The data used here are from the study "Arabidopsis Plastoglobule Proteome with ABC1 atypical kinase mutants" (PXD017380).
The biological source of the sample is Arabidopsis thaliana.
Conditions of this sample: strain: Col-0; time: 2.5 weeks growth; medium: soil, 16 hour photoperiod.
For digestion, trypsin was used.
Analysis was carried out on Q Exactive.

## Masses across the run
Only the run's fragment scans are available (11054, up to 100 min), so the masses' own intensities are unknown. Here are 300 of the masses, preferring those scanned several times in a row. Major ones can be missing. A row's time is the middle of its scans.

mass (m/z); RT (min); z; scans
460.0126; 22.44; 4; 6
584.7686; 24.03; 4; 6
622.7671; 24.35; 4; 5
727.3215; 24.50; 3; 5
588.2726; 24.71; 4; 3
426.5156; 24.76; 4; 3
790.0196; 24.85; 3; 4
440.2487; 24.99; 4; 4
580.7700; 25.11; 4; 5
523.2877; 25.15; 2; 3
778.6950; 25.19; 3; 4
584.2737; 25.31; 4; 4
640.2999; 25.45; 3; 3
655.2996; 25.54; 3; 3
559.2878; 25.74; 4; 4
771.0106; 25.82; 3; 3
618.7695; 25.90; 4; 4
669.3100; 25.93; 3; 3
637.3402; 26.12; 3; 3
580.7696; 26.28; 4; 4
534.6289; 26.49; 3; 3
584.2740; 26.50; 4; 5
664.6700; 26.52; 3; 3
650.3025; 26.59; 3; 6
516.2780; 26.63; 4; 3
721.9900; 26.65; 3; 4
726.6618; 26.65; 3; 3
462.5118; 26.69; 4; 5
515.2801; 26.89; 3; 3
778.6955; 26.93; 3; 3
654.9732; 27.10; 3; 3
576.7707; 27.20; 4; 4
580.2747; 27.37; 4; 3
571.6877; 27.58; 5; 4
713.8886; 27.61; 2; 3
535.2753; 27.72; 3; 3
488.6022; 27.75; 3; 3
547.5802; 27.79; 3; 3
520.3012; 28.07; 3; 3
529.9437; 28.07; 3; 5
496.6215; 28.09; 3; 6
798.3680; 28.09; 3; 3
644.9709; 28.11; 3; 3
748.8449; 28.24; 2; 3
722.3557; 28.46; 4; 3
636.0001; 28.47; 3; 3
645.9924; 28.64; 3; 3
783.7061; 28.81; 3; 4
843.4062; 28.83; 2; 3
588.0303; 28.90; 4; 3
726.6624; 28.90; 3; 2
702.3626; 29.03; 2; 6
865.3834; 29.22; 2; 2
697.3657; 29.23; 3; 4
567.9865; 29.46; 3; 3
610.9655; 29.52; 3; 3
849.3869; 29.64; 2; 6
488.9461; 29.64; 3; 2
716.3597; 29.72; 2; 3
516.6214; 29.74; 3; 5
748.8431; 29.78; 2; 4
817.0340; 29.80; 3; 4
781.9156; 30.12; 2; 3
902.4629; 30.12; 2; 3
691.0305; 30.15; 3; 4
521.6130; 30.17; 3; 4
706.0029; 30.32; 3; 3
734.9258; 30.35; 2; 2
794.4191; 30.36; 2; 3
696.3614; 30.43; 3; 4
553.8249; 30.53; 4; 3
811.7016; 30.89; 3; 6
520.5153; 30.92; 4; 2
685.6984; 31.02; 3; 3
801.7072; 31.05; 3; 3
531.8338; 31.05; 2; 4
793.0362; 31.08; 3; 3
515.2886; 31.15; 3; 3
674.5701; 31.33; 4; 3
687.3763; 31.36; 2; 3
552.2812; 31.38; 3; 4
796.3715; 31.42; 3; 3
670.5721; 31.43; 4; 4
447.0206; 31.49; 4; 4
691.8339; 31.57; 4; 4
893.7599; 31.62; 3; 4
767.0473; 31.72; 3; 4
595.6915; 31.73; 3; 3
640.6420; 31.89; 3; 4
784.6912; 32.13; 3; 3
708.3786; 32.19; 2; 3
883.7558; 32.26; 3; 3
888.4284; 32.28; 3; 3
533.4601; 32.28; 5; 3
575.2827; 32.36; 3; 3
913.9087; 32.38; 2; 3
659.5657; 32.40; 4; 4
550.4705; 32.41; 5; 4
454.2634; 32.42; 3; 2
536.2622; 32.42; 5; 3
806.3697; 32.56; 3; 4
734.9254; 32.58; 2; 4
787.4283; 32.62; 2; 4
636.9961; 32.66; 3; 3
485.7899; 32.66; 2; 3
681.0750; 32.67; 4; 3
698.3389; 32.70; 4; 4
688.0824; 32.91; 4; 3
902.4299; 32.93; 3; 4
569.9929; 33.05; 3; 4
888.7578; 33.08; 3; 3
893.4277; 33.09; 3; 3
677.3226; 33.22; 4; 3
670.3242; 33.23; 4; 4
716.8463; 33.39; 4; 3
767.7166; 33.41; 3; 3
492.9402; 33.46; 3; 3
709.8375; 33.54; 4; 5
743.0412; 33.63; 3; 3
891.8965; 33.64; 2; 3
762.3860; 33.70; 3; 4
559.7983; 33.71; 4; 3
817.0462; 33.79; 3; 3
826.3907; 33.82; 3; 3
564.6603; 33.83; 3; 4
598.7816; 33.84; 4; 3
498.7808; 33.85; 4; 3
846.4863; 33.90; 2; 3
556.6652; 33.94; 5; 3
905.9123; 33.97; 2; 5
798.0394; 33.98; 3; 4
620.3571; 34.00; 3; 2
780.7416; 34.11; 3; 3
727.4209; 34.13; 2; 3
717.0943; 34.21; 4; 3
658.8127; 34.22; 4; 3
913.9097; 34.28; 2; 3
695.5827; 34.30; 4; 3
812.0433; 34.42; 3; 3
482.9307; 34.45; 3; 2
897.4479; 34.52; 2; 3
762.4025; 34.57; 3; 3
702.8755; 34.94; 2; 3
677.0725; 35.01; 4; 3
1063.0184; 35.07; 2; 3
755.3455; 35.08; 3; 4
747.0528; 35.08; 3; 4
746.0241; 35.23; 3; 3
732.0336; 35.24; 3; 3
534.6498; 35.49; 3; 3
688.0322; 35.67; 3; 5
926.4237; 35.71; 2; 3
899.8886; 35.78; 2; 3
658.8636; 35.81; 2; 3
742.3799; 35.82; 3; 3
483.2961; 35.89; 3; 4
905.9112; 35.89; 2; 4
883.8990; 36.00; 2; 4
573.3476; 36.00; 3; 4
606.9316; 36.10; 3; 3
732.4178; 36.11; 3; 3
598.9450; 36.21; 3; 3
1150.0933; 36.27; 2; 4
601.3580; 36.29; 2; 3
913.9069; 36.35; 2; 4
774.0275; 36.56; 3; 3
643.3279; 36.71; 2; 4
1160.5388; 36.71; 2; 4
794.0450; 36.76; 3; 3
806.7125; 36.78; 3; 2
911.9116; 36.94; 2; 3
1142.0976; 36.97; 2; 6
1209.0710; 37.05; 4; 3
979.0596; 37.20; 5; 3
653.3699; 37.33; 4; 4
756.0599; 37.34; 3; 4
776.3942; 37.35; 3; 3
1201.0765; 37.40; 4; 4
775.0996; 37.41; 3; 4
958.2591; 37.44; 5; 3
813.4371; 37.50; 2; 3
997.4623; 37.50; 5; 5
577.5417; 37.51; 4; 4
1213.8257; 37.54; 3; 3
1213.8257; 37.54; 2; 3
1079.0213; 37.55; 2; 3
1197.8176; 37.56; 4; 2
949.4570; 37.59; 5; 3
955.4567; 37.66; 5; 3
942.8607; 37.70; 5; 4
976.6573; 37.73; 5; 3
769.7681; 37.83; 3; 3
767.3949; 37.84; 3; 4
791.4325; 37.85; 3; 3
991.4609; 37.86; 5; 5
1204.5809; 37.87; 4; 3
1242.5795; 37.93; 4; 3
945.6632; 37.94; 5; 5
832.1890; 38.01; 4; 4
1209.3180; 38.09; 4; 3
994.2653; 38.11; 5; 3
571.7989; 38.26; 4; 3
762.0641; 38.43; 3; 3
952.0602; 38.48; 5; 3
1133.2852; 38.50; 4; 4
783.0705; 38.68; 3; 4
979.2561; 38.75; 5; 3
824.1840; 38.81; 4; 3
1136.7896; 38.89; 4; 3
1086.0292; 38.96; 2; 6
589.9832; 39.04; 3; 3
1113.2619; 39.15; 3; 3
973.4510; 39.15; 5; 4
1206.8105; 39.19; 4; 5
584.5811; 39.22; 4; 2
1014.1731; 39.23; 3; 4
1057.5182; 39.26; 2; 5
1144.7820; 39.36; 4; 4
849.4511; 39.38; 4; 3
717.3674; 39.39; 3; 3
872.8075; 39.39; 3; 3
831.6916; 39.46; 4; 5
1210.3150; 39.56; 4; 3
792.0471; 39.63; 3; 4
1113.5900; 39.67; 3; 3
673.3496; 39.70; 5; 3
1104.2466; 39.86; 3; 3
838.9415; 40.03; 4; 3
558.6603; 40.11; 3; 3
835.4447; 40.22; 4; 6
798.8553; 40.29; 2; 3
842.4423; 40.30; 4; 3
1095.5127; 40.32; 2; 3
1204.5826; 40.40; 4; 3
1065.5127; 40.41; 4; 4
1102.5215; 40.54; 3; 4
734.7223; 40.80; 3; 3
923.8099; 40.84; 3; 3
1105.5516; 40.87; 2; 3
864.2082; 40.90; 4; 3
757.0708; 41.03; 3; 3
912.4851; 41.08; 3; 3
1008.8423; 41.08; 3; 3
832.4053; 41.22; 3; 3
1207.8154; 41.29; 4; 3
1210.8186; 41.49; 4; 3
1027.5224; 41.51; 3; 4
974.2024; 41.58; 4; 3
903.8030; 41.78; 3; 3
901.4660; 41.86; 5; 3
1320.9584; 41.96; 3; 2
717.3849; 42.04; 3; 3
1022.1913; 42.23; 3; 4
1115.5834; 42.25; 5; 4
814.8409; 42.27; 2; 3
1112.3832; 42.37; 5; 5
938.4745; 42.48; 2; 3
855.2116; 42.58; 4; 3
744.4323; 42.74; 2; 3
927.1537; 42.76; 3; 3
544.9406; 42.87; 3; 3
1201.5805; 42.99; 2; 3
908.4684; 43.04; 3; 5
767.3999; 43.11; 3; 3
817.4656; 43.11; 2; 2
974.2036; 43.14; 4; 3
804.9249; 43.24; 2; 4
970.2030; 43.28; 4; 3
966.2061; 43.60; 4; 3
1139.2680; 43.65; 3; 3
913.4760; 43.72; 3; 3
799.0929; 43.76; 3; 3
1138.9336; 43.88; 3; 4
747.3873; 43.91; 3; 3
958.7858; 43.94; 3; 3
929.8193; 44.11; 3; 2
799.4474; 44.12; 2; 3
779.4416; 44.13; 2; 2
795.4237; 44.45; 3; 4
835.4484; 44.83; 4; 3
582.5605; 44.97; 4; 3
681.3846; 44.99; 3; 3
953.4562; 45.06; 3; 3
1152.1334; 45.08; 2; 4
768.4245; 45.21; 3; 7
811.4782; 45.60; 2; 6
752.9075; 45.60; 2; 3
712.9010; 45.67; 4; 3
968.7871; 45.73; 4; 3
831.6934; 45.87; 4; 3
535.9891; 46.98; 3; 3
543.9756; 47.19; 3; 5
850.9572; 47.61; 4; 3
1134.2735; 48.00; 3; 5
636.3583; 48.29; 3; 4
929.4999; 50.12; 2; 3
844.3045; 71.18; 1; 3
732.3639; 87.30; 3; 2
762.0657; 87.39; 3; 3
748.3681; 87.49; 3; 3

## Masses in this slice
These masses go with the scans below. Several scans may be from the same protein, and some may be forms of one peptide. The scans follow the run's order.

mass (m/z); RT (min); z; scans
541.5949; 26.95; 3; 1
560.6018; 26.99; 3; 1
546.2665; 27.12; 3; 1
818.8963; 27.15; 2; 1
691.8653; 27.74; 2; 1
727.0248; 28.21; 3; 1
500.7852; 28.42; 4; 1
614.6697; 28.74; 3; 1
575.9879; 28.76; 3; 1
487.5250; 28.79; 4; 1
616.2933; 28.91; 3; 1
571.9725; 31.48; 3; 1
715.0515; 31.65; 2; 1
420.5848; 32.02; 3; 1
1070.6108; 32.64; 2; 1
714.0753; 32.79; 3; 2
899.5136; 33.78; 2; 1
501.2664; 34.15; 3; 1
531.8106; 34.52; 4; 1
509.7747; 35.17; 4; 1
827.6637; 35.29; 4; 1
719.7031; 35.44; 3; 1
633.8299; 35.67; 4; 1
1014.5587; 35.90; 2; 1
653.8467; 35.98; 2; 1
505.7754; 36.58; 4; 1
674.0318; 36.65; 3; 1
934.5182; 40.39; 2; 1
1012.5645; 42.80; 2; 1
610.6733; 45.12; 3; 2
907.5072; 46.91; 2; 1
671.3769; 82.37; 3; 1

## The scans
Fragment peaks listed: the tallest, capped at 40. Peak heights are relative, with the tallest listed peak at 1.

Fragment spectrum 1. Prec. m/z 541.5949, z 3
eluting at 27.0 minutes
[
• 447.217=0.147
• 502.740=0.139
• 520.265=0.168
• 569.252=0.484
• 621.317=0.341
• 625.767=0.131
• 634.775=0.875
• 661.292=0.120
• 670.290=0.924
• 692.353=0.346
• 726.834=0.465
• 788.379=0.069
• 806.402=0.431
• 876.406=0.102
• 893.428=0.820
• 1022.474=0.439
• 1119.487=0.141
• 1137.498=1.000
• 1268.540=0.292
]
Ranking:
  GILAMDESNATC[Carbamidomethyl]GKR: 99%
From: Fructose-bisphosphate aldolase 2, chloroplastic (FBA2, Q944G9)
Ion assignments: 520.27 -> y4, 621.32 -> y5, 692.35 -> y6, 806.40 -> y7, 893.43 -> y8, 447.22 -> y8^2, 1022.47 -> y9, 1137.50 -> y10, 569.25 -> y10^2, 1268.54 -> y11, 634.78 -> y11^2, 670.29 -> y12^2, 726.83 -> y13^2, 788.38 -> y7-18, 876.41 -> y8-17, 502.74 -> y9-18^2, 1119.49 -> y10-18, 625.77 -> y11-18^2, 661.29 -> y12-18^2

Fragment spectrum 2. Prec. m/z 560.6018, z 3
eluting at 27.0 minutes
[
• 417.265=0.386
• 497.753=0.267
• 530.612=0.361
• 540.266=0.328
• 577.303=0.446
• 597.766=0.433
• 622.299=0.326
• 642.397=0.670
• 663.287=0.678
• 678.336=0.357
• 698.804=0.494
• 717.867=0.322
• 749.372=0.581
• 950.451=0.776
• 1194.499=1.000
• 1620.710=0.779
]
Compared with scan 1, the neutral mass is about 57.02 Da heavier. Shifted by that mass, divided by the ion's charge: scan 1's y5 to 678.34, y6 to 749.37, y8 to 950.45, y10 to 1194.50, y10^2 to 597.77.
Ranking:
  GILAMDESNATC[Carbamidomethyl]GK[Carbamidomethyl]R: 70%
From: Fructose-bisphosphate aldolase 2, chloroplastic (FBA2, Q944G9), if the peptide is right
Ion assignments: 417.27 -> y3, 678.34 -> y5, 749.37 -> y6, 950.45 -> y8, 1194.50 -> y10, 597.77 -> y10^2, 663.29 -> y11^2, 698.80 -> y12^2

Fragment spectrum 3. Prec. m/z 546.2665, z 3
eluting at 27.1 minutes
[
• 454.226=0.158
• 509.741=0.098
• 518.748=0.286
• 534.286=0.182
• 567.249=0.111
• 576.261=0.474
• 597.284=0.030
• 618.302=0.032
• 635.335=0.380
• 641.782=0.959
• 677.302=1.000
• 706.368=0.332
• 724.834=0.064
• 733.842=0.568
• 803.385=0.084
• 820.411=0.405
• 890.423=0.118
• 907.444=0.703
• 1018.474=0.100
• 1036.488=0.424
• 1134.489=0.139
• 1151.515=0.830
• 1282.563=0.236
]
Relative to scan 1, the neutral mass is about 14.01 Da heavier. Shifted by that mass: that scan's y4 to 534.29, y5 to 635.34, y6 to 706.37, y7 to 820.41, y8 to 907.44.
Ranking:
  GILAMDESNATC[Carbamidomethyl]GK[Methyl]R: 70%
  GILAMDESNATC[Carbamidomethyl]GKR[Methyl]: 15%
The site of the modification is ambiguous.
From: Fructose-bisphosphate aldolase 2, chloroplastic (FBA2, Q944G9)
Ion assignments (top candidate): 534.29 -> y4, 635.34 -> y5, 706.37 -> y6, 820.41 -> y7, 907.44 -> y8, 454.23 -> y8^2, 1036.49 -> y9, 518.75 -> y9^2, 1151.52 -> y10, 576.26 -> y10^2, 1282.56 -> y11, 641.78 -> y11^2, 677.30 -> y12^2, 733.84 -> y13^2, 618.30 -> y5-17, 803.39 -> y7-17, 890.42 -> y8-17, 1018.47 -> y9-18, 509.74 -> y9-18^2, 1134.49 -> y10-17, 724.83 -> y13-18^2

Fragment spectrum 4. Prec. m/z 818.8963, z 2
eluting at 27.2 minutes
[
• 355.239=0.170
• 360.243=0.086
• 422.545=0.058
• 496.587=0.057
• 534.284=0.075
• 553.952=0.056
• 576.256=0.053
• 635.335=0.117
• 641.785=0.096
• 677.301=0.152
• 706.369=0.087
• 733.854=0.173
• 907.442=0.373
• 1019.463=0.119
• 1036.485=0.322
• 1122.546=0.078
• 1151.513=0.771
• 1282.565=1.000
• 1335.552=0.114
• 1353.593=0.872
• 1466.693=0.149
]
Against scan 1, the neutral mass is about 14.02 Da heavier. Shifted by that mass: scan 1's y4 to 534.28, y5 to 635.34, y6 to 706.37, y8 to 907.44, y9 to 1036.49.
Ranking:
  GILAMDESNATC[Carbamidomethyl]GK[Methyl]R: 70%
  GILAMDESNATC[Carbamidomethyl]GKR[Methyl]: 15%
The site of the modification is ambiguous.
From: Fructose-bisphosphate aldolase 2, chloroplastic (FBA2, Q944G9)
Ion assignments (top candidate): 534.28 -> y4, 635.34 -> y5, 706.37 -> y6, 907.44 -> y8, 1036.49 -> y9, 1151.51 -> y10, 576.26 -> y10^2, 1282.57 -> y11, 641.79 -> y11^2, 1353.59 -> y12, 677.30 -> y12^2, 1466.69 -> y13, 733.85 -> y13^2, 355.24 -> b4, 1019.46 -> y9-17, 1335.55 -> y12-18

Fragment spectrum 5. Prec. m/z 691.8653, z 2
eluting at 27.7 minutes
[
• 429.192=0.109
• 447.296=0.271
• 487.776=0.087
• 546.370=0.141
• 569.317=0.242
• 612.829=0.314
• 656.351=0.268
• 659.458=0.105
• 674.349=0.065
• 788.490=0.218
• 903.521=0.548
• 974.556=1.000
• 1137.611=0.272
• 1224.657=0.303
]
Ranking:
  ASSYADELVKTAK: 99%
From: Fructose-bisphosphate aldolase 2, chloroplastic (FBA2, Q944G9)
Ion assignments: 447.30 -> y4, 546.37 -> y5, 659.46 -> y6, 788.49 -> y7, 903.52 -> y8, 974.56 -> y9, 487.78 -> y9^2, 1137.61 -> y10, 569.32 -> y10^2, 1224.66 -> y11, 612.83 -> y11^2, 656.35 -> y12^2

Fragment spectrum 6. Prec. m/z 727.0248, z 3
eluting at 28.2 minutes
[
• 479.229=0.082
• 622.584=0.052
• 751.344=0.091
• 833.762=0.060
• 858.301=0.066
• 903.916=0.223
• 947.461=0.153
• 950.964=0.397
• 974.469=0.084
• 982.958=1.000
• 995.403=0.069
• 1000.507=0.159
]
Ranking:
  TIASP[Oxidation]GRGILAMDESNATC[Propionamide]GK: 25%
  TIASPGRGILAM[Oxidation]DESNATC[Propionamide]GK: 15%
The site of the modification is ambiguous.
From: Fructose-bisphosphate aldolase 2, chloroplastic (FBA2, Q944G9), if the peptide is right
Ion assignments (top candidate): 479.23 -> y4, 751.34 -> y7, 995.40 -> y9, 903.92 -> y17^2, 947.46 -> y18^2, 982.96 -> y19^2

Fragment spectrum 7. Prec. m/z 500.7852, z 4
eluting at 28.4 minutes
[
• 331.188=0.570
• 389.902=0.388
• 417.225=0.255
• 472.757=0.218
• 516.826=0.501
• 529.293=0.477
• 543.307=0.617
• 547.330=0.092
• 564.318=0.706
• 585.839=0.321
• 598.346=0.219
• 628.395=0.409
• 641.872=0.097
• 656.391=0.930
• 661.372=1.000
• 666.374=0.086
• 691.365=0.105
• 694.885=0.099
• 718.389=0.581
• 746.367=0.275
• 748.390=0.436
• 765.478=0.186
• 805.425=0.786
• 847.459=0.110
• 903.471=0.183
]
Ranking:
  RKPPSKAPLGYSGPFELR: 90%
From: Indole-3-glycerol phosphate synthase, chloroplastic (IGPS, P49572)
Ion assignments: 564.32 -> y4, 661.37 -> y5, 331.19 -> y5^2, 718.39 -> y6, 805.43 -> y7, 765.48 -> b7, 516.83 -> b10^2, 641.87 -> b12^2

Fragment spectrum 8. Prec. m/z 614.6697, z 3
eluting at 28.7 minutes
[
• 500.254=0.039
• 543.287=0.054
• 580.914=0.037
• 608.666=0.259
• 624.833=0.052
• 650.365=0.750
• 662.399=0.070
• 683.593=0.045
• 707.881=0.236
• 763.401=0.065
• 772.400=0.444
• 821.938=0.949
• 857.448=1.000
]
Ranking:
  KAVEDAPPTRDFVGALR: 90%
From: Indole-3-glycerol phosphate synthase, chloroplastic (IGPS, P49572)
Ion assignments: 662.40 -> y6, 650.37 -> y12^2, 707.88 -> y13^2, 772.40 -> y14^2, 821.94 -> y15^2, 857.45 -> y16^2, 543.29 -> b5, 763.40 -> y14-18^2, 608.67 -> p-18^3

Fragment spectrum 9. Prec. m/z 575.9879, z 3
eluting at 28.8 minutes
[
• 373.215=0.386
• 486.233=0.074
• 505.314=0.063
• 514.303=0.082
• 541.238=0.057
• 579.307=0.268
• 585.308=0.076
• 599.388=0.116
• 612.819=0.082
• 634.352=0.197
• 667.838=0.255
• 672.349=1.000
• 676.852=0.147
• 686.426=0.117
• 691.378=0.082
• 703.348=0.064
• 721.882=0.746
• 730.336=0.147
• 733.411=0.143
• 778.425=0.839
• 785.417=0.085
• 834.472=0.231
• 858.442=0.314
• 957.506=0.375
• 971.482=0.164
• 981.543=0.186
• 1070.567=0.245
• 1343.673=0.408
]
Ranking:
  AVLVGESIVKQNDPEK: 99%
From: Indole-3-glycerol phosphate synthase, chloroplastic (IGPS, P49572)
Ion assignments: 373.22 -> y3, 730.34 -> y6, 858.44 -> y7, 957.51 -> y8, 1070.57 -> y9, 579.31 -> y10^2, 1343.67 -> y12, 672.35 -> y12^2, 721.88 -> y13^2, 778.43 -> y14^2, 486.23 -> internal KQND

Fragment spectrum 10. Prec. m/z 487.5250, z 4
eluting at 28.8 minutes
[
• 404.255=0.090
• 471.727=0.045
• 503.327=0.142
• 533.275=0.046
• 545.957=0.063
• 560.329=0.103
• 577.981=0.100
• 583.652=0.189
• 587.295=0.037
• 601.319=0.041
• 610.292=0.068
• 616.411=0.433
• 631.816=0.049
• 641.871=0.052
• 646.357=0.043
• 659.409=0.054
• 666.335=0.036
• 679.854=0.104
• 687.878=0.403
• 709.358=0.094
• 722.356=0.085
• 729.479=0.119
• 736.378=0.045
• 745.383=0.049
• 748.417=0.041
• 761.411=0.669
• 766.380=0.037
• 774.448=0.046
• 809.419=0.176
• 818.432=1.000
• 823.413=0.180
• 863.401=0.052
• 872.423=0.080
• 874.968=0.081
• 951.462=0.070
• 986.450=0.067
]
Ranking:
  VVLNFSGRGDKDVQTAIK: 90%
From: Tryptophan synthase beta chain 2, chloroplastic (TSB2, P25269)
Ion assignments: 560.33 -> y5, 659.41 -> y6, 774.45 -> y7, 687.88 -> y13^2, 761.41 -> y14^2, 818.43 -> y15^2, 545.96 -> y15^3, 874.97 -> y16^2, 583.65 -> y16^3, 809.42 -> y15-18^2

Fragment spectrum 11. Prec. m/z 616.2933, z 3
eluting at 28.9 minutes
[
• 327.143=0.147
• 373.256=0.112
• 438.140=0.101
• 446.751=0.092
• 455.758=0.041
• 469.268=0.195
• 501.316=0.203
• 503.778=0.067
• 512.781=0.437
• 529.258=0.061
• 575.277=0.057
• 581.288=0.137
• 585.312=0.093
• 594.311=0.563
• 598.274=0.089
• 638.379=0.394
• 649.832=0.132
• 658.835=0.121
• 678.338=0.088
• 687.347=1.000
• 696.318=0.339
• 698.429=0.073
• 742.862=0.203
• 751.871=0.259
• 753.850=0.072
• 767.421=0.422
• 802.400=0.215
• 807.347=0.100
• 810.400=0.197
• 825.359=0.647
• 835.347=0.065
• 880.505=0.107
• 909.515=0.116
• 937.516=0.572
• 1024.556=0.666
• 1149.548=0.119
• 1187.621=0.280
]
Ranking:
  ENTEGEYSGLEHQVVR: 99%
From: Isocitrate dehydrogenase [NAD] catalytic subunit 5, mitochondrial (IDH5, Q945K7)
Ion assignments: 373.26 -> y3, 501.32 -> y4, 638.38 -> y5, 767.42 -> y6, 880.51 -> y7, 937.52 -> y8, 469.27 -> y8^2, 1024.56 -> y9, 512.78 -> y9^2, 1187.62 -> y10, 594.31 -> y10^2, 658.84 -> y11^2, 687.35 -> y12^2, 751.87 -> y13^2, 802.40 -> y14^2, 503.78 -> y9-18^2, 585.31 -> y10-18^2, 649.83 -> y11-18^2, 678.34 -> y12-18^2, 742.86 -> y13-18^2
Apparently also in the isolation window: VKIKDNPNIEDC[Carbamidomethyl]VFR [z=3] - 581.29 -> y4, 696.32 -> y5, 825.36 -> y6, 909.52 -> b8, 1149.55 -> y9

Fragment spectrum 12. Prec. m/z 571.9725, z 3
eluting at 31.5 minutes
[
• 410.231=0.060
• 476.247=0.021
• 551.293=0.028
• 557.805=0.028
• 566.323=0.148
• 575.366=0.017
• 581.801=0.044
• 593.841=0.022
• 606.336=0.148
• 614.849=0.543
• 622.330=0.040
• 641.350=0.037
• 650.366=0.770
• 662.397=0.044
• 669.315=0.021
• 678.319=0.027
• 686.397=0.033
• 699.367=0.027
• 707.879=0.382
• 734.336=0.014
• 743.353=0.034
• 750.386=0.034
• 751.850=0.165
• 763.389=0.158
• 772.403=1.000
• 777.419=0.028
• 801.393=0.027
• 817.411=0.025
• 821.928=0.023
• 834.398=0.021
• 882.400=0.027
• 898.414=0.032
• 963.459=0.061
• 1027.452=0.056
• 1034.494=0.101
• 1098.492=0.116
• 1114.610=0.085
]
Against scan 8, the neutral mass is about 128.09 Da lighter. Shared peaks include scan 8's y6, y12^2, y13^2, y14^2 and y15^2.
Ranking:
  AVEDAPPTRDFVGALR: 99%
From: Indole-3-glycerol phosphate synthase, chloroplastic (IGPS, P49572)
Ion assignments: 662.40 -> y6, 777.42 -> y7, 566.32 -> y10^2, 614.85 -> y11^2, 650.37 -> y12^2, 707.88 -> y13^2, 772.40 -> y14^2, 821.93 -> y15^2, 1114.61 -> y10-17, 557.81 -> y10-17^2, 606.34 -> y11-17^2, 641.35 -> y12-18^2, 699.37 -> y13-17^2, 763.39 -> y14-18^2, 1034.49 -> b10-18, 669.32 -> b13-18^2

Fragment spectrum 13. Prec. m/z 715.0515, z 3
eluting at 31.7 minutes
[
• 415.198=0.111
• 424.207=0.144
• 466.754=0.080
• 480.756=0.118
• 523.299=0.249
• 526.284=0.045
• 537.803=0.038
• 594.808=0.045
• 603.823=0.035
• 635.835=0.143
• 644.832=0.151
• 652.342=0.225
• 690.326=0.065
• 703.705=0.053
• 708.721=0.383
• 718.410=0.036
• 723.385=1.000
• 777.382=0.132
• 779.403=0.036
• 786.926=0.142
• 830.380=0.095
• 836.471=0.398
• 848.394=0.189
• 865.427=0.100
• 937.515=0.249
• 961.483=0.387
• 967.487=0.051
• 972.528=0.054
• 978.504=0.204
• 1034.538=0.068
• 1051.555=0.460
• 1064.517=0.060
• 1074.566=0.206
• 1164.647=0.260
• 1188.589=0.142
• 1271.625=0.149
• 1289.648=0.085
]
Ranking:
  QAEQIHSAIINTIAEGKYR with an M+1 precursor: 99%
From: Isocitrate dehydrogenase [NAD] catalytic subunit 5, mitochondrial (IDH5, Q945K7) (or a close relative)
Ion assignments: 523.30 -> y4, 652.34 -> y5, 723.39 -> y6, 836.47 -> y7, 937.52 -> y8, 1051.56 -> y9, 526.28 -> y9^2, 1164.65 -> y10, 718.41 -> y13^2, 786.93 -> y14^2, 865.43 -> b8, 978.50 -> b9, 1034.54 -> y9-17, 690.33 -> b6-17, 848.39 -> b8-17, 424.21 -> b8-18^2, 961.48 -> b9-17, 480.76 -> b9-18^2, 1074.57 -> b10-17, 1188.59 -> b11-17, 594.81 -> b11-17^2, 1289.65 -> b12-17, 644.83 -> b12-18^2, 708.72 -> p-18^3

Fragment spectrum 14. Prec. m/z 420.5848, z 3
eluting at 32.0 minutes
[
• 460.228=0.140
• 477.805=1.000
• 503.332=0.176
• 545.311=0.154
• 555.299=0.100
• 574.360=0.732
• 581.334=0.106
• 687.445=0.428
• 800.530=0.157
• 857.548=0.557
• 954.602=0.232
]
Ranking:
  TGFPGLIAEVKK: 90%
From: Indole-3-glycerol phosphate synthase, chloroplastic (IGPS, P49572)
Ion assignments: 574.36 -> y5, 687.45 -> y6, 800.53 -> y7, 857.55 -> y8, 954.60 -> y9, 477.81 -> y9^2, 460.23 -> b5, 555.30 -> b6-18, 581.33 -> internal PGLIAE

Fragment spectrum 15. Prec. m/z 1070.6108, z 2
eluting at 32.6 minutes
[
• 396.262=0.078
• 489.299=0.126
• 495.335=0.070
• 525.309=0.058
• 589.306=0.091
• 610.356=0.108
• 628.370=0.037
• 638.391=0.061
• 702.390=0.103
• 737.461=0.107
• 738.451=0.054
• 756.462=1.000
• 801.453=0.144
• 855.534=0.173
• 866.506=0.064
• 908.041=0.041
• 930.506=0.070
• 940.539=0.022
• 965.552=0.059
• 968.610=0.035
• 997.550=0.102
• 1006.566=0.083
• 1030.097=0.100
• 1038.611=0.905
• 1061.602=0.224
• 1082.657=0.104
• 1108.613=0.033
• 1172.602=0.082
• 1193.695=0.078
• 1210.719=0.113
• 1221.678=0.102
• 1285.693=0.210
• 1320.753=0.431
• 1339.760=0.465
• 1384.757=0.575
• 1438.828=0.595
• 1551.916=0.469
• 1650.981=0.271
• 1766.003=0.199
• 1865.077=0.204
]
Ranking:
  KM[Oxidation]VDVLVEQNIVPGIKVDK: 99%
From: Fructose-bisphosphate aldolase 2, chloroplastic (FBA2, Q944G9) (or a close relative)
Ion assignments: 489.30 -> y4, 756.46 -> y7, 855.53 -> y8, 968.61 -> y9, 1082.66 -> y10, 1210.72 -> y11, 1339.76 -> y12, 1438.83 -> y13, 1551.92 -> y14, 1650.98 -> y15, 1766.00 -> y16, 1865.08 -> y17, 1006.57 -> y18^2, 589.31 -> b5, 702.39 -> b6, 801.45 -> b7, 930.51 -> b8, 1172.60 -> b10, 1285.69 -> b11, 1384.76 -> b12, 997.55 -> b18^2, 738.45 -> y7-18, 1193.70 -> y11-17, 638.39 -> b6-64, 737.46 -> b7-64, 1221.68 -> b11-64, 1320.75 -> b12-64, 1038.61 -> p-64^2, 1061.60 -> p-18^2, 396.26 -> internal PGIK, 610.36 -> internal PGIKVD

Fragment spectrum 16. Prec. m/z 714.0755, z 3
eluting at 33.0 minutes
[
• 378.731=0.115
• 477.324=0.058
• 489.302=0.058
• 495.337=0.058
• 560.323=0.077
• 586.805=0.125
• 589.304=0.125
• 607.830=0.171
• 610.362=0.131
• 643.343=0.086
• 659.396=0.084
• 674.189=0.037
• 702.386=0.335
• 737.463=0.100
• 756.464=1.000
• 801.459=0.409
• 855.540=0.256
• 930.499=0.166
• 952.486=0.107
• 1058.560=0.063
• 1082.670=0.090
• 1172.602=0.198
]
The same neutral mass as scan 15, at another charge and at about the same time. The peaks in common include that scan's b6, b7, b8, b10, y4, y7, y8 and y10.
Ranking:
  KM[Oxidation]VDVLVEQNIVPGIKVDK: 99%
From: Fructose-bisphosphate aldolase 2, chloroplastic (FBA2, Q944G9) (or a close relative)
Ion assignments: 489.30 -> y4, 756.46 -> y7, 378.73 -> y7^2, 855.54 -> y8, 1082.67 -> y10, 589.30 -> b5, 702.39 -> b6, 801.46 -> b7, 930.50 -> b8, 1058.56 -> b9, 1172.60 -> b10, 586.81 -> b10^2, 643.34 -> b11^2, 737.46 -> b7-64, 610.36 -> internal PGIKVD

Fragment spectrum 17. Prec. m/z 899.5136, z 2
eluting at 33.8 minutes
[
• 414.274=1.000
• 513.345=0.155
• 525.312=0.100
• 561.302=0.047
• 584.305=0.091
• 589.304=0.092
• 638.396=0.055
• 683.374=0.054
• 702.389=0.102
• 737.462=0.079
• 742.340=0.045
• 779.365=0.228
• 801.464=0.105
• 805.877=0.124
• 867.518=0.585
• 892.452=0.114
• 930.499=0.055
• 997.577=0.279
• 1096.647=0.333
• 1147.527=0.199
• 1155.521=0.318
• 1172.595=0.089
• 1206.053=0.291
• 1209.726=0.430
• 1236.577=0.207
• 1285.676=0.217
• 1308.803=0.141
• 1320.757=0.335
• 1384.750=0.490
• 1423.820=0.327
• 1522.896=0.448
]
Against scan 16, this peptide measures about 342.19 Da lighter. Shared peaks include that scan's b5, b6, b7, b8 and b10. Shifted by that mass: that scan's y7 to 414.27 (y4 here), y8 to 513.35 (y5 here).
Ranking:
  KM[Oxidation]VDVLVEQNIVPGIK: 99%
From: Fructose-bisphosphate aldolase 2, chloroplastic (FBA2, Q944G9) (or a close relative)
Ion assignments: 414.27 -> y4, 513.35 -> y5, 997.58 -> y9, 1096.65 -> y10, 1209.73 -> y11, 1308.80 -> y12, 1423.82 -> y13, 1522.90 -> y14, 589.30 -> b5, 702.39 -> b6, 801.46 -> b7, 930.50 -> b8, 1172.60 -> b10, 1285.68 -> b11, 1384.75 -> b12, 638.40 -> b6-64, 737.46 -> b7-64, 1320.76 -> b12-64, 867.52 -> p-64^2

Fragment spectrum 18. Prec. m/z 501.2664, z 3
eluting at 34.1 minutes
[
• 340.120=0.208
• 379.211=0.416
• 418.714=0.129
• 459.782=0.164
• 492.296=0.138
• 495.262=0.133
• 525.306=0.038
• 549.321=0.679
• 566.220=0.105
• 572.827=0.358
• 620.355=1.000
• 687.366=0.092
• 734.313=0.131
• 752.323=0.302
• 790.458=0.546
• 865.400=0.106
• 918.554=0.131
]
Ranking:
  QNDPEKGIAGLFGR: 99%
From: Indole-3-glycerol phosphate synthase, chloroplastic (IGPS, P49572)
Ion assignments: 379.21 -> y3, 492.30 -> y4, 549.32 -> y5, 620.36 -> y6, 790.46 -> y8, 918.55 -> y9, 459.78 -> y9^2, 572.83 -> y11^2, 687.37 -> y13^2, 566.22 -> b5-18, 752.32 -> b7-17, 495.26 -> p-18^3, 525.31 -> internal PEKGI

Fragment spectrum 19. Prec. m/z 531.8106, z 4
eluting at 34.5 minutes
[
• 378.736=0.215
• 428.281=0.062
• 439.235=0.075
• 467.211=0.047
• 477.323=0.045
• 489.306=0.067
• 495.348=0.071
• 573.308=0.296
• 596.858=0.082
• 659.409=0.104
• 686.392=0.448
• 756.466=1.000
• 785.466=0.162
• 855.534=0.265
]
Compared with scan 16, the neutral mass is about 15.99 Da lighter. Recurring here: that scan's y4, y7, y7^2 and y8. Shifted by that mass: scan 16's b5 to 573.31, b6 to 686.39, b7 to 785.47.
Ranking:
  KMVDVLVEQNIVPGIKVDK: 90%
From: Fructose-bisphosphate aldolase 2, chloroplastic (FBA2, Q944G9) (or a close relative)
Ion assignments: 489.31 -> y4, 659.41 -> y6, 756.47 -> y7, 378.74 -> y7^2, 855.53 -> y8, 573.31 -> b5, 686.39 -> b6, 785.47 -> b7, 596.86 -> y11-18^2

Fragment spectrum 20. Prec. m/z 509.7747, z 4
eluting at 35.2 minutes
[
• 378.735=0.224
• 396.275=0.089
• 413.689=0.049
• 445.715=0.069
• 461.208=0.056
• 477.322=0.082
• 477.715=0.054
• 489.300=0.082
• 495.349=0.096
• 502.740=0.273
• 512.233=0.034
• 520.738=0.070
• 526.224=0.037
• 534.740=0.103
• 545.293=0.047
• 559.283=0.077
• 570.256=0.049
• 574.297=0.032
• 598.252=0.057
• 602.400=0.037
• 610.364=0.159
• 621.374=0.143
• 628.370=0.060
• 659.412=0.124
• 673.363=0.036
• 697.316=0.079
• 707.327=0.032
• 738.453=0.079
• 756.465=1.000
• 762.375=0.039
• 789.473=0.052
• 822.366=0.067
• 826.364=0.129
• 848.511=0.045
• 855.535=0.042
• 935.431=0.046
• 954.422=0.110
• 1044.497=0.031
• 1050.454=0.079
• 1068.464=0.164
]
Relative to scan 16, the neutral mass is about 104.13 Da lighter. Recurring here: scan 16's y7, y7^2 and y8. Moved by the same mass: scan 16's b8 to 826.36 (b7 here), b9 to 954.42 (b8 here), b10 to 1068.46 (b9 here).
Ranking:
  M[Oxidation]VDVLVEQNIVPGIKVDK plus an aluminium ion in place of three protons (+23.958 Da), site not determined: 90%
From: Fructose-bisphosphate aldolase 2, chloroplastic (FBA2, Q944G9) (or a close relative)
Ion assignments: 659.41 -> y6, 756.47 -> y7, 378.74 -> y7^2, 855.54 -> y8, 461.21 -> b4, 574.30 -> b5, 673.36 -> b6, 826.36 -> b7, 954.42 -> b8, 1068.46 -> b9, 738.45 -> y7-18, 1050.45 -> b9-18

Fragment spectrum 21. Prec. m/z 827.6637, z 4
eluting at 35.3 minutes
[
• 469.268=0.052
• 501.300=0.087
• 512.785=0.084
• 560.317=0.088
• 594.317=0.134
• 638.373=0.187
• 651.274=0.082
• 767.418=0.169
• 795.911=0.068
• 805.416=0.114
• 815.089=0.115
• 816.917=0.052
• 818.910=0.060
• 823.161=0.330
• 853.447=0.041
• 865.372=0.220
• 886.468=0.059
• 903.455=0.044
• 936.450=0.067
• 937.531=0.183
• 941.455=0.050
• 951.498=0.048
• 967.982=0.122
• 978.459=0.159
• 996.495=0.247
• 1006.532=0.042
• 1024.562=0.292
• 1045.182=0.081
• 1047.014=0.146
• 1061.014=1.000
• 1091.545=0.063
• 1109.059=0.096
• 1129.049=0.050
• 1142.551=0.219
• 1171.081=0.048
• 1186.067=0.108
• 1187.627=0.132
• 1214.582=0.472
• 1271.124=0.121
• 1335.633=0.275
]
Compared with scan 11, this peptide measures about 1460.77 Da heavier. Recurring here: that scan's y5, y6, y8, y8^2, y9, y9^2, y10 and y10^2.
Ranking:
  TRYDDVDLITIRENTEGEYSGLEHQVVR: 99%
From: Isocitrate dehydrogenase [NAD] catalytic subunit 5, mitochondrial (IDH5, Q945K7)
Ion assignments: 638.37 -> y5, 767.42 -> y6, 937.53 -> y8, 469.27 -> y8^2, 1024.56 -> y9, 512.79 -> y9^2, 1187.63 -> y10, 594.32 -> y10^2, 1109.06 -> y19^2, 815.09 -> y21^3, 853.45 -> y22^3, 886.47 -> y23^3, 651.27 -> b5, 865.37 -> b7, 978.46 -> b8, 1091.55 -> b9, 795.91 -> b13^2, 903.46 -> b15^2, 967.98 -> b16^2, 996.50 -> b17^2, 1061.01 -> b18^2, 1142.55 -> b19^2, 1186.07 -> b20^2, 1214.58 -> b21^2, 1271.12 -> b22^2, 1335.63 -> b23^2, 936.45 -> b24^3, 1045.18 -> b27^3, 823.16 -> p-18^4

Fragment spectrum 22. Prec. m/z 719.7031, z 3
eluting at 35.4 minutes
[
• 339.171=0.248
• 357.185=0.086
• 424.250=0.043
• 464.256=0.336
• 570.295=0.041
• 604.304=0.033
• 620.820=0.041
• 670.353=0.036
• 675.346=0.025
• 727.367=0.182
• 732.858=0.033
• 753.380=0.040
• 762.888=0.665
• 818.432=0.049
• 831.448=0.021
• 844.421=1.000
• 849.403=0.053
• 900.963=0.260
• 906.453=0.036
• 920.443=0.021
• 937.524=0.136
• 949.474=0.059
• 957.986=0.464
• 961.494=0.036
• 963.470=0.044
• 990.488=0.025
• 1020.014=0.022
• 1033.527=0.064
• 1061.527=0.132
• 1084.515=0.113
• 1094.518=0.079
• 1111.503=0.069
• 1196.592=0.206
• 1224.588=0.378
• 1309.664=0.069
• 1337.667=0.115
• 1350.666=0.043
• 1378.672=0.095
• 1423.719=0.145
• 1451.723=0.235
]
Ranking:
  ELNLYANVRPC[Carbamidomethyl]YSLPGYK: 99%
From: Isocitrate dehydrogenase [NAD] catalytic subunit 5, mitochondrial (IDH5, Q945K7) (or a close relative)
Ion assignments: 464.26 -> y4, 1084.52 -> y9, 620.82 -> y10^2, 670.35 -> y11^2, 727.37 -> y12^2, 762.89 -> y13^2, 844.42 -> y14^2, 900.96 -> y15^2, 957.99 -> y16^2, 949.47 -> y16-17^2, 339.17 -> b3-18

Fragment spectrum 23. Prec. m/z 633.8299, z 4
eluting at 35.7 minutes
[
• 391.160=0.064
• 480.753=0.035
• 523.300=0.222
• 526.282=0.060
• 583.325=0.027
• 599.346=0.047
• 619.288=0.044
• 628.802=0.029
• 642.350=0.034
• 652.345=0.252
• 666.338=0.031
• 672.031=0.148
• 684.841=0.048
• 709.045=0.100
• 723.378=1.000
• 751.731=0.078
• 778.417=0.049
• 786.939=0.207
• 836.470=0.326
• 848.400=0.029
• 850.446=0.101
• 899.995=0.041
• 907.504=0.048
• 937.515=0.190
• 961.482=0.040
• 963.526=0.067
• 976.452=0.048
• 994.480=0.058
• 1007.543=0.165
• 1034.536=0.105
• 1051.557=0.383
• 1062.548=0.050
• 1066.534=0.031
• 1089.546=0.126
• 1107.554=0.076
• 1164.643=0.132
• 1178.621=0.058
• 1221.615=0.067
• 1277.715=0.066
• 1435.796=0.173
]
Ranking:
  FNEQAEQIHSAIINTIAEGKYR: 99%
From: Isocitrate dehydrogenase [NAD] catalytic subunit 5, mitochondrial (IDH5, Q945K7)
Ion assignments: 523.30 -> y4, 652.35 -> y5, 723.38 -> y6, 836.47 -> y7, 937.52 -> y8, 1051.56 -> y9, 526.28 -> y9^2, 1164.64 -> y10, 1435.80 -> y13, 786.94 -> y14^2, 907.50 -> y16^2, 1007.54 -> y18^2, 672.03 -> y18^3, 391.16 -> b3, 1034.54 -> y9-17, 778.42 -> y14-17^2, 619.29 -> b11-18^2, 1089.55 -> b20-17^2

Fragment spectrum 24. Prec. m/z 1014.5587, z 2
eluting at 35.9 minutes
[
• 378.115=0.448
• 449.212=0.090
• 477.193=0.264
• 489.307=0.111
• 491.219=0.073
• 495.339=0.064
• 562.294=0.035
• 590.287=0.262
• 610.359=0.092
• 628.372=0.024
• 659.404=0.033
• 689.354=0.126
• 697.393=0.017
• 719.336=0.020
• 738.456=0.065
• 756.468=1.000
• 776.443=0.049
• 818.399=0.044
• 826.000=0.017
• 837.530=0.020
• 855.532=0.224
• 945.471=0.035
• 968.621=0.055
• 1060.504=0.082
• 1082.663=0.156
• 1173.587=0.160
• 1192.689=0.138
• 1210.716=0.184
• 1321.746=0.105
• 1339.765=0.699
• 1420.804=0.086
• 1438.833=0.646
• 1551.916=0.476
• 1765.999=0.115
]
Against scan 19, this peptide measures about 96.11 Da lighter. Recurring here: that scan's y4, y6, y7 and y8. Shifted by that mass: scan 19's b6 to 590.29 (b5 here), b7 to 689.35 (b6 here).
Ranking:
  M[Dioxidation]VDVLVEQNIVPGIKVDK: 80%
From: Fructose-bisphosphate aldolase 2, chloroplastic (FBA2, Q944G9) (or a close relative), if the peptide is right
Ion assignments: 489.31 -> y4, 659.40 -> y6, 756.47 -> y7, 855.53 -> y8, 968.62 -> y9, 1082.66 -> y10, 1210.72 -> y11, 1339.77 -> y12, 1438.83 -> y13, 1551.92 -> y14, 826.00 -> y15^2, 1766.00 -> y16, 590.29 -> b5, 689.35 -> b6, 818.40 -> b7, 1060.50 -> b9, 1173.59 -> b10, 738.46 -> y7-18, 837.53 -> y8-18, 1321.75 -> y12-18, 1420.80 -> y13-18, 562.29 -> a5, 610.36 -> internal PGIKVD

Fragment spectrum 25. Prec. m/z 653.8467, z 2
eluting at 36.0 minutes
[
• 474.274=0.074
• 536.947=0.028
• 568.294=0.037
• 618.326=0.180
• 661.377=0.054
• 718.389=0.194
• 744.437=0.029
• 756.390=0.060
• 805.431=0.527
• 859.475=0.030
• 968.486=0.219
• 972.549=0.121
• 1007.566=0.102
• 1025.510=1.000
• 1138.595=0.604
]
Relative to scan 7, the neutral mass is about 693.43 Da lighter. Shared peaks include that scan's y5, y6 and y7.
Ranking:
  APLGYSGPFELR: 99%
From: Indole-3-glycerol phosphate synthase, chloroplastic (IGPS, P49572)
Ion assignments: 661.38 -> y5, 718.39 -> y6, 805.43 -> y7, 968.49 -> y8, 1025.51 -> y9, 1138.60 -> y10, 618.33 -> y11^2

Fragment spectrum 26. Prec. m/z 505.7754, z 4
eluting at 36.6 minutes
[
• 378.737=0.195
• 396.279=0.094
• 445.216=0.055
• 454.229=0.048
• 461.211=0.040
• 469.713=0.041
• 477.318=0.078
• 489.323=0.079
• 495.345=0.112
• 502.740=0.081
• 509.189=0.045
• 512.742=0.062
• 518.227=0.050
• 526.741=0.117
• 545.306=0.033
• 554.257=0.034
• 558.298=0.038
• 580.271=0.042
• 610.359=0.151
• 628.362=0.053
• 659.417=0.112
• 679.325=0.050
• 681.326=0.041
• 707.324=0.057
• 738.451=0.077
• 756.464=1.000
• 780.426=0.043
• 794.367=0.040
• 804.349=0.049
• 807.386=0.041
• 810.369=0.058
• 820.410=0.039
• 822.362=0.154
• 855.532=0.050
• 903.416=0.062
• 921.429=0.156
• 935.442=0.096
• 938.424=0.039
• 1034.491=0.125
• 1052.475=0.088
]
Ranking:
  MVDVLVEQNIVPGIKVDK, carrying an aluminium ion in place of three protons (+23.958 Da) at an undetermined site: 40%
From: Fructose-bisphosphate aldolase 2, chloroplastic (FBA2, Q944G9) (or a close relative), if the peptide is right
Ion assignments: 659.42 -> y6, 756.46 -> y7, 378.74 -> y7^2, 855.53 -> y8, 445.22 -> b4, 558.30 -> b5, 810.37 -> b7, 938.42 -> b8, 1052.48 -> b9, 738.45 -> y7-18, 610.36 -> internal PGIKVD

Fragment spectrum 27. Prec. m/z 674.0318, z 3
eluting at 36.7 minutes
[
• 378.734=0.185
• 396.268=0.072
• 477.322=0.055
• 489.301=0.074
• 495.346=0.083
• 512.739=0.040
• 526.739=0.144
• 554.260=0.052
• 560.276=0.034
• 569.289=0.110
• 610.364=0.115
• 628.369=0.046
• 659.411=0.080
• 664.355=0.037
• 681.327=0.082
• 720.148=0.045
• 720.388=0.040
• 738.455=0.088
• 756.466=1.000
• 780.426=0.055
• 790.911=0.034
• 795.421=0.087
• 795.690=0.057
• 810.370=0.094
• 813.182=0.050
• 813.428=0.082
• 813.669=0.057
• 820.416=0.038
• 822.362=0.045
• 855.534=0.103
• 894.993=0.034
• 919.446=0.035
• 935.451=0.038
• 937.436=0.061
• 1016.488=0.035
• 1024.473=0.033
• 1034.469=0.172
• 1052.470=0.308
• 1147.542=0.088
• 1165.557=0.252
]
Ranking:
  MVDVLVEQNIVPGIKVDK plus an aluminium ion in place of three protons (+23.958 Da), site not determined: 40%
From: Fructose-bisphosphate aldolase 2, chloroplastic (FBA2, Q944G9) (or a close relative), if the peptide is right
Ion assignments: 489.30 -> y4, 659.41 -> y6, 756.47 -> y7, 378.73 -> y7^2, 855.53 -> y8, 810.37 -> b7, 1052.47 -> b9, 1165.56 -> b10, 738.46 -> y7-18, 1034.47 -> b9-18, 1147.54 -> b10-18, 1024.47 -> a9

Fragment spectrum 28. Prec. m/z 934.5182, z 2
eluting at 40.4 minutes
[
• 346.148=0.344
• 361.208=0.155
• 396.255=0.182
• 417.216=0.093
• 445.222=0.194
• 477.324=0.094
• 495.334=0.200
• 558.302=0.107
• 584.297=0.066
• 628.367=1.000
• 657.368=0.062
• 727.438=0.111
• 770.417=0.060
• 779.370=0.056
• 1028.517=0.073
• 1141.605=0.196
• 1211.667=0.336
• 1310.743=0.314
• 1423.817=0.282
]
Ranking:
  MVDVLVEQNIVPGIKVD: 99%
From: Fructose-bisphosphate aldolase 2, chloroplastic (FBA2, Q944G9) (or a close relative)
Ion assignments: 361.21 -> y3, 628.37 -> y6, 727.44 -> y7, 1211.67 -> y11, 1310.74 -> y12, 1423.82 -> y13, 346.15 -> b3, 445.22 -> b4, 558.30 -> b5, 657.37 -> b6, 1028.52 -> b9, 1141.61 -> b10, 417.22 -> a4, 495.33 -> internal PGIKV

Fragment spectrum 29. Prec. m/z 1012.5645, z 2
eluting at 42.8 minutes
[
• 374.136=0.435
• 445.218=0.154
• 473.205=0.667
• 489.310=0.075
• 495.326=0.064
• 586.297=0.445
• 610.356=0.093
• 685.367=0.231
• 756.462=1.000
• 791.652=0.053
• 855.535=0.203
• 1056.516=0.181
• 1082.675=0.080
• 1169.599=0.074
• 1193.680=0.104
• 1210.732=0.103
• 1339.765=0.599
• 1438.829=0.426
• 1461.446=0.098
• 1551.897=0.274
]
Against scan 19, this peptide measures about 100.10 Da lighter. Recurring here: that scan's y4, y7 and y8. Shifted by that mass: scan 19's b5 to 473.21 (b4 here), b6 to 586.30 (b5 here), b7 to 685.37 (b6 here).
Ranking:
  [Formyl]-MVDVLVEQNIVPGIKVDK: 90%
From: Fructose-bisphosphate aldolase 2, chloroplastic (FBA2, Q944G9) (or a close relative)
Ion assignments: 489.31 -> y4, 756.46 -> y7, 855.54 -> y8, 1082.68 -> y10, 1210.73 -> y11, 1339.77 -> y12, 1438.83 -> y13, 1551.90 -> y14, 374.14 -> b3, 473.21 -> b4, 586.30 -> b5, 685.37 -> b6, 1056.52 -> b9, 1169.60 -> b10, 1193.68 -> y11-17, 445.22 -> a4, 610.36 -> internal PGIKVD

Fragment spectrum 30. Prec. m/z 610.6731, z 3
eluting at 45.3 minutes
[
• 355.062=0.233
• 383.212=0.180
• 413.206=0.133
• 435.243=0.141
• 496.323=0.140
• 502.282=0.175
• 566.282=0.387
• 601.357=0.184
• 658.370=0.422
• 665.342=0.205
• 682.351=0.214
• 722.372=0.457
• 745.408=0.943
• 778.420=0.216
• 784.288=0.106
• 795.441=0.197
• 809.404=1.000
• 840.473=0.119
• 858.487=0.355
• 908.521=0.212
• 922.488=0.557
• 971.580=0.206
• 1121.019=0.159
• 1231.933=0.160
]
Ranking:
  NLANPTALLLSGVMM[Oxidation]LR: 90%
  NLANPTALLLSGVM[Oxidation]MLR: 5%
The site of the modification is ambiguous.
From: Isocitrate dehydrogenase [NAD] catalytic subunit 5, mitochondrial (IDH5, Q945K7) (or a close relative)
Ion assignments (top candidate): 435.24 -> y3, 566.28 -> y4, 665.34 -> y5, 722.37 -> y6, 809.40 -> y7, 922.49 -> y8, 858.49 -> y16^2, 682.35 -> b7, 795.44 -> b8, 908.52 -> b9, 502.28 -> y4-64, 658.37 -> y6-64, 745.41 -> y7-64, 971.58 -> y9-64, 778.42 -> b8-17

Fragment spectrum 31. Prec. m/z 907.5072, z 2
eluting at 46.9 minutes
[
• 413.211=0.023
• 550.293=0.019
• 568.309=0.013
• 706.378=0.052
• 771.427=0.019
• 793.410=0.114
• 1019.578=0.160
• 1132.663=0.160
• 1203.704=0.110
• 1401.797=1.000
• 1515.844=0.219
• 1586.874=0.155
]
Relative to scan 30, this peptide measures about 16.00 Da lighter. Shifted by that mass: that scan's y4 to 550.29, y6 to 706.38, y7 to 793.41.
Ranking:
  NLANPTALLLSGVMMLR: 99%
From: Isocitrate dehydrogenase [NAD] catalytic subunit 5, mitochondrial (IDH5, Q945K7) (or a close relative)
Ion assignments: 550.29 -> y4, 706.38 -> y6, 793.41 -> y7, 1019.58 -> y9, 1132.66 -> y10, 1203.70 -> y11, 1401.80 -> y13, 1515.84 -> y14, 1586.87 -> y15, 413.21 -> b4

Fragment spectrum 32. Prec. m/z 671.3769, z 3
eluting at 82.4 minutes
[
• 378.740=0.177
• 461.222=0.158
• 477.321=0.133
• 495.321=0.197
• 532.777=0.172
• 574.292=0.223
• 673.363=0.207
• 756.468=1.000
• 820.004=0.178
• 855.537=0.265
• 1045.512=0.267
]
Compared with scan 20, the neutral mass is about 23.96 Da lighter. The peaks in common include scan 20's b5, b6, y7, y7^2 and y8.
Ranking:
  M[Oxidation]VDVLVEQNIVPGIKVDK: 60%
From: Fructose-bisphosphate aldolase 2, chloroplastic (FBA2, Q944G9) (or a close relative), if the peptide is right
Ion assignments: 756.47 -> y7, 378.74 -> y7^2, 855.54 -> y8, 574.29 -> b5, 673.36 -> b6

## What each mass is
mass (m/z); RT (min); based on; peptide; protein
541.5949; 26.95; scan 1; GILAMDESNATC[Carbamidomethyl]GKR; FBA2
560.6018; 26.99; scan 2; GILAMDESNATC[Carbamidomethyl]GK[Carbamidomethyl]R (uncertain); FBA2, if the peptide is right
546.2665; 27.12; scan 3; GILAMDESNATC[Carbamidomethyl]GK[Methyl]R (site uncertain); FBA2
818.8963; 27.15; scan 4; GILAMDESNATC[Carbamidomethyl]GK[Methyl]R (site uncertain); FBA2
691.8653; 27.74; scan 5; ASSYADELVKTAK; FBA2
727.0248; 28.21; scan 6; TIASP[Oxidation]GRGILAMDESNATC[Propionamide]GK (only a guess); FBA2, if the peptide is right
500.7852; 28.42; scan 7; RKPPSKAPLGYSGPFELR; IGPS
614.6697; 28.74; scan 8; KAVEDAPPTRDFVGALR; IGPS
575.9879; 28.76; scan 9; AVLVGESIVKQNDPEK; IGPS
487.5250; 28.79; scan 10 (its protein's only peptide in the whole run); VVLNFSGRGDKDVQTAIK; TSB2 (rests on one peptide)
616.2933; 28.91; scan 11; ENTEGEYSGLEHQVVR; IDH5
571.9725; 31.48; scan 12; AVEDAPPTRDFVGALR; IGPS
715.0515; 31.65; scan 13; QAEQIHSAIINTIAEGKYR with an M+1 precursor; IDH5 (or a close relative)
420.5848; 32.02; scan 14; TGFPGLIAEVKK; IGPS
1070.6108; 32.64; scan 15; KM[Oxidation]VDVLVEQNIVPGIKVDK; FBA2 (or a close relative)
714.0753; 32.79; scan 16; KM[Oxidation]VDVLVEQNIVPGIKVDK; FBA2 (or a close relative)
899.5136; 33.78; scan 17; KM[Oxidation]VDVLVEQNIVPGIK; FBA2 (or a close relative)
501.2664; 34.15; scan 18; QNDPEKGIAGLFGR; IGPS
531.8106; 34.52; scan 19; KMVDVLVEQNIVPGIKVDK; FBA2 (or a close relative)
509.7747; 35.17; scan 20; M[Oxidation]VDVLVEQNIVPGIKVDK with an aluminium ion in place of three protons (+23.958 Da); the site is not settled; FBA2 (or a close relative)
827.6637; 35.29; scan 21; TRYDDVDLITIRENTEGEYSGLEHQVVR; IDH5
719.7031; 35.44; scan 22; ELNLYANVRPC[Carbamidomethyl]YSLPGYK; IDH5 (or a close relative)
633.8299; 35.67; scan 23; FNEQAEQIHSAIINTIAEGKYR; IDH5
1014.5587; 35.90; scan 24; M[Dioxidation]VDVLVEQNIVPGIKVDK (uncertain); FBA2 (or a close relative), if the peptide is right
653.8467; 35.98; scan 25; APLGYSGPFELR; IGPS
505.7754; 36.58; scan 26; MVDVLVEQNIVPGIKVDK plus an aluminium ion in place of three protons (+23.958 Da), site not determined (only a guess); FBA2 (or a close relative), if the peptide is right
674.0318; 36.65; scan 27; MVDVLVEQNIVPGIKVDK and an aluminium ion in place of three protons (+23.958 Da), position not fixed by the fragments (only a guess); FBA2 (or a close relative), if the peptide is right
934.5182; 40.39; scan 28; MVDVLVEQNIVPGIKVD; FBA2 (or a close relative)
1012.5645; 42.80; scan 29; [Formyl]-MVDVLVEQNIVPGIKVDK; FBA2 (or a close relative)
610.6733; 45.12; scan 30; NLANPTALLLSGVMM[Oxidation]LR (site uncertain); IDH5 (or a close relative)
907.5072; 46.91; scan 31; NLANPTALLLSGVMMLR; IDH5 (or a close relative)
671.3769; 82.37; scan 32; M[Oxidation]VDVLVEQNIVPGIKVDK (uncertain); FBA2 (or a close relative), if the peptide is right

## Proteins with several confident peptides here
- Scans 1, 3, 4, 5, 15, 16, 17, 19, 20, 28 and 29: 6 peptides of Fructose-bisphosphate aldolase 2, chloroplastic (FBA2, Q944G9). These scans cover residues 48-60, 68-82 and 131-149 of its 398 residues. 4 of the peptides could also come from a close relative. Scans 2, 6, 24, 26, 27 and 32 may belong here too.
- Scans 7, 8, 9, 12, 14, 18 and 25: 7 peptides of Indole-3-glycerol phosphate synthase, chloroplastic (IGPS, P49572). These scans cover residues 100-117, 155-171, 177-188 and 374-397 of its 402 residues.
- Scans 11, 13, 21, 22, 23, 30 and 31: 6 peptides of Isocitrate dehydrogenase [NAD] catalytic subunit 5, mitochondrial (IDH5, Q945K7). These scans cover residues 129-174, 312-328 and 332-353 of its 374 residues. 3 of the peptides could also come from a close relative.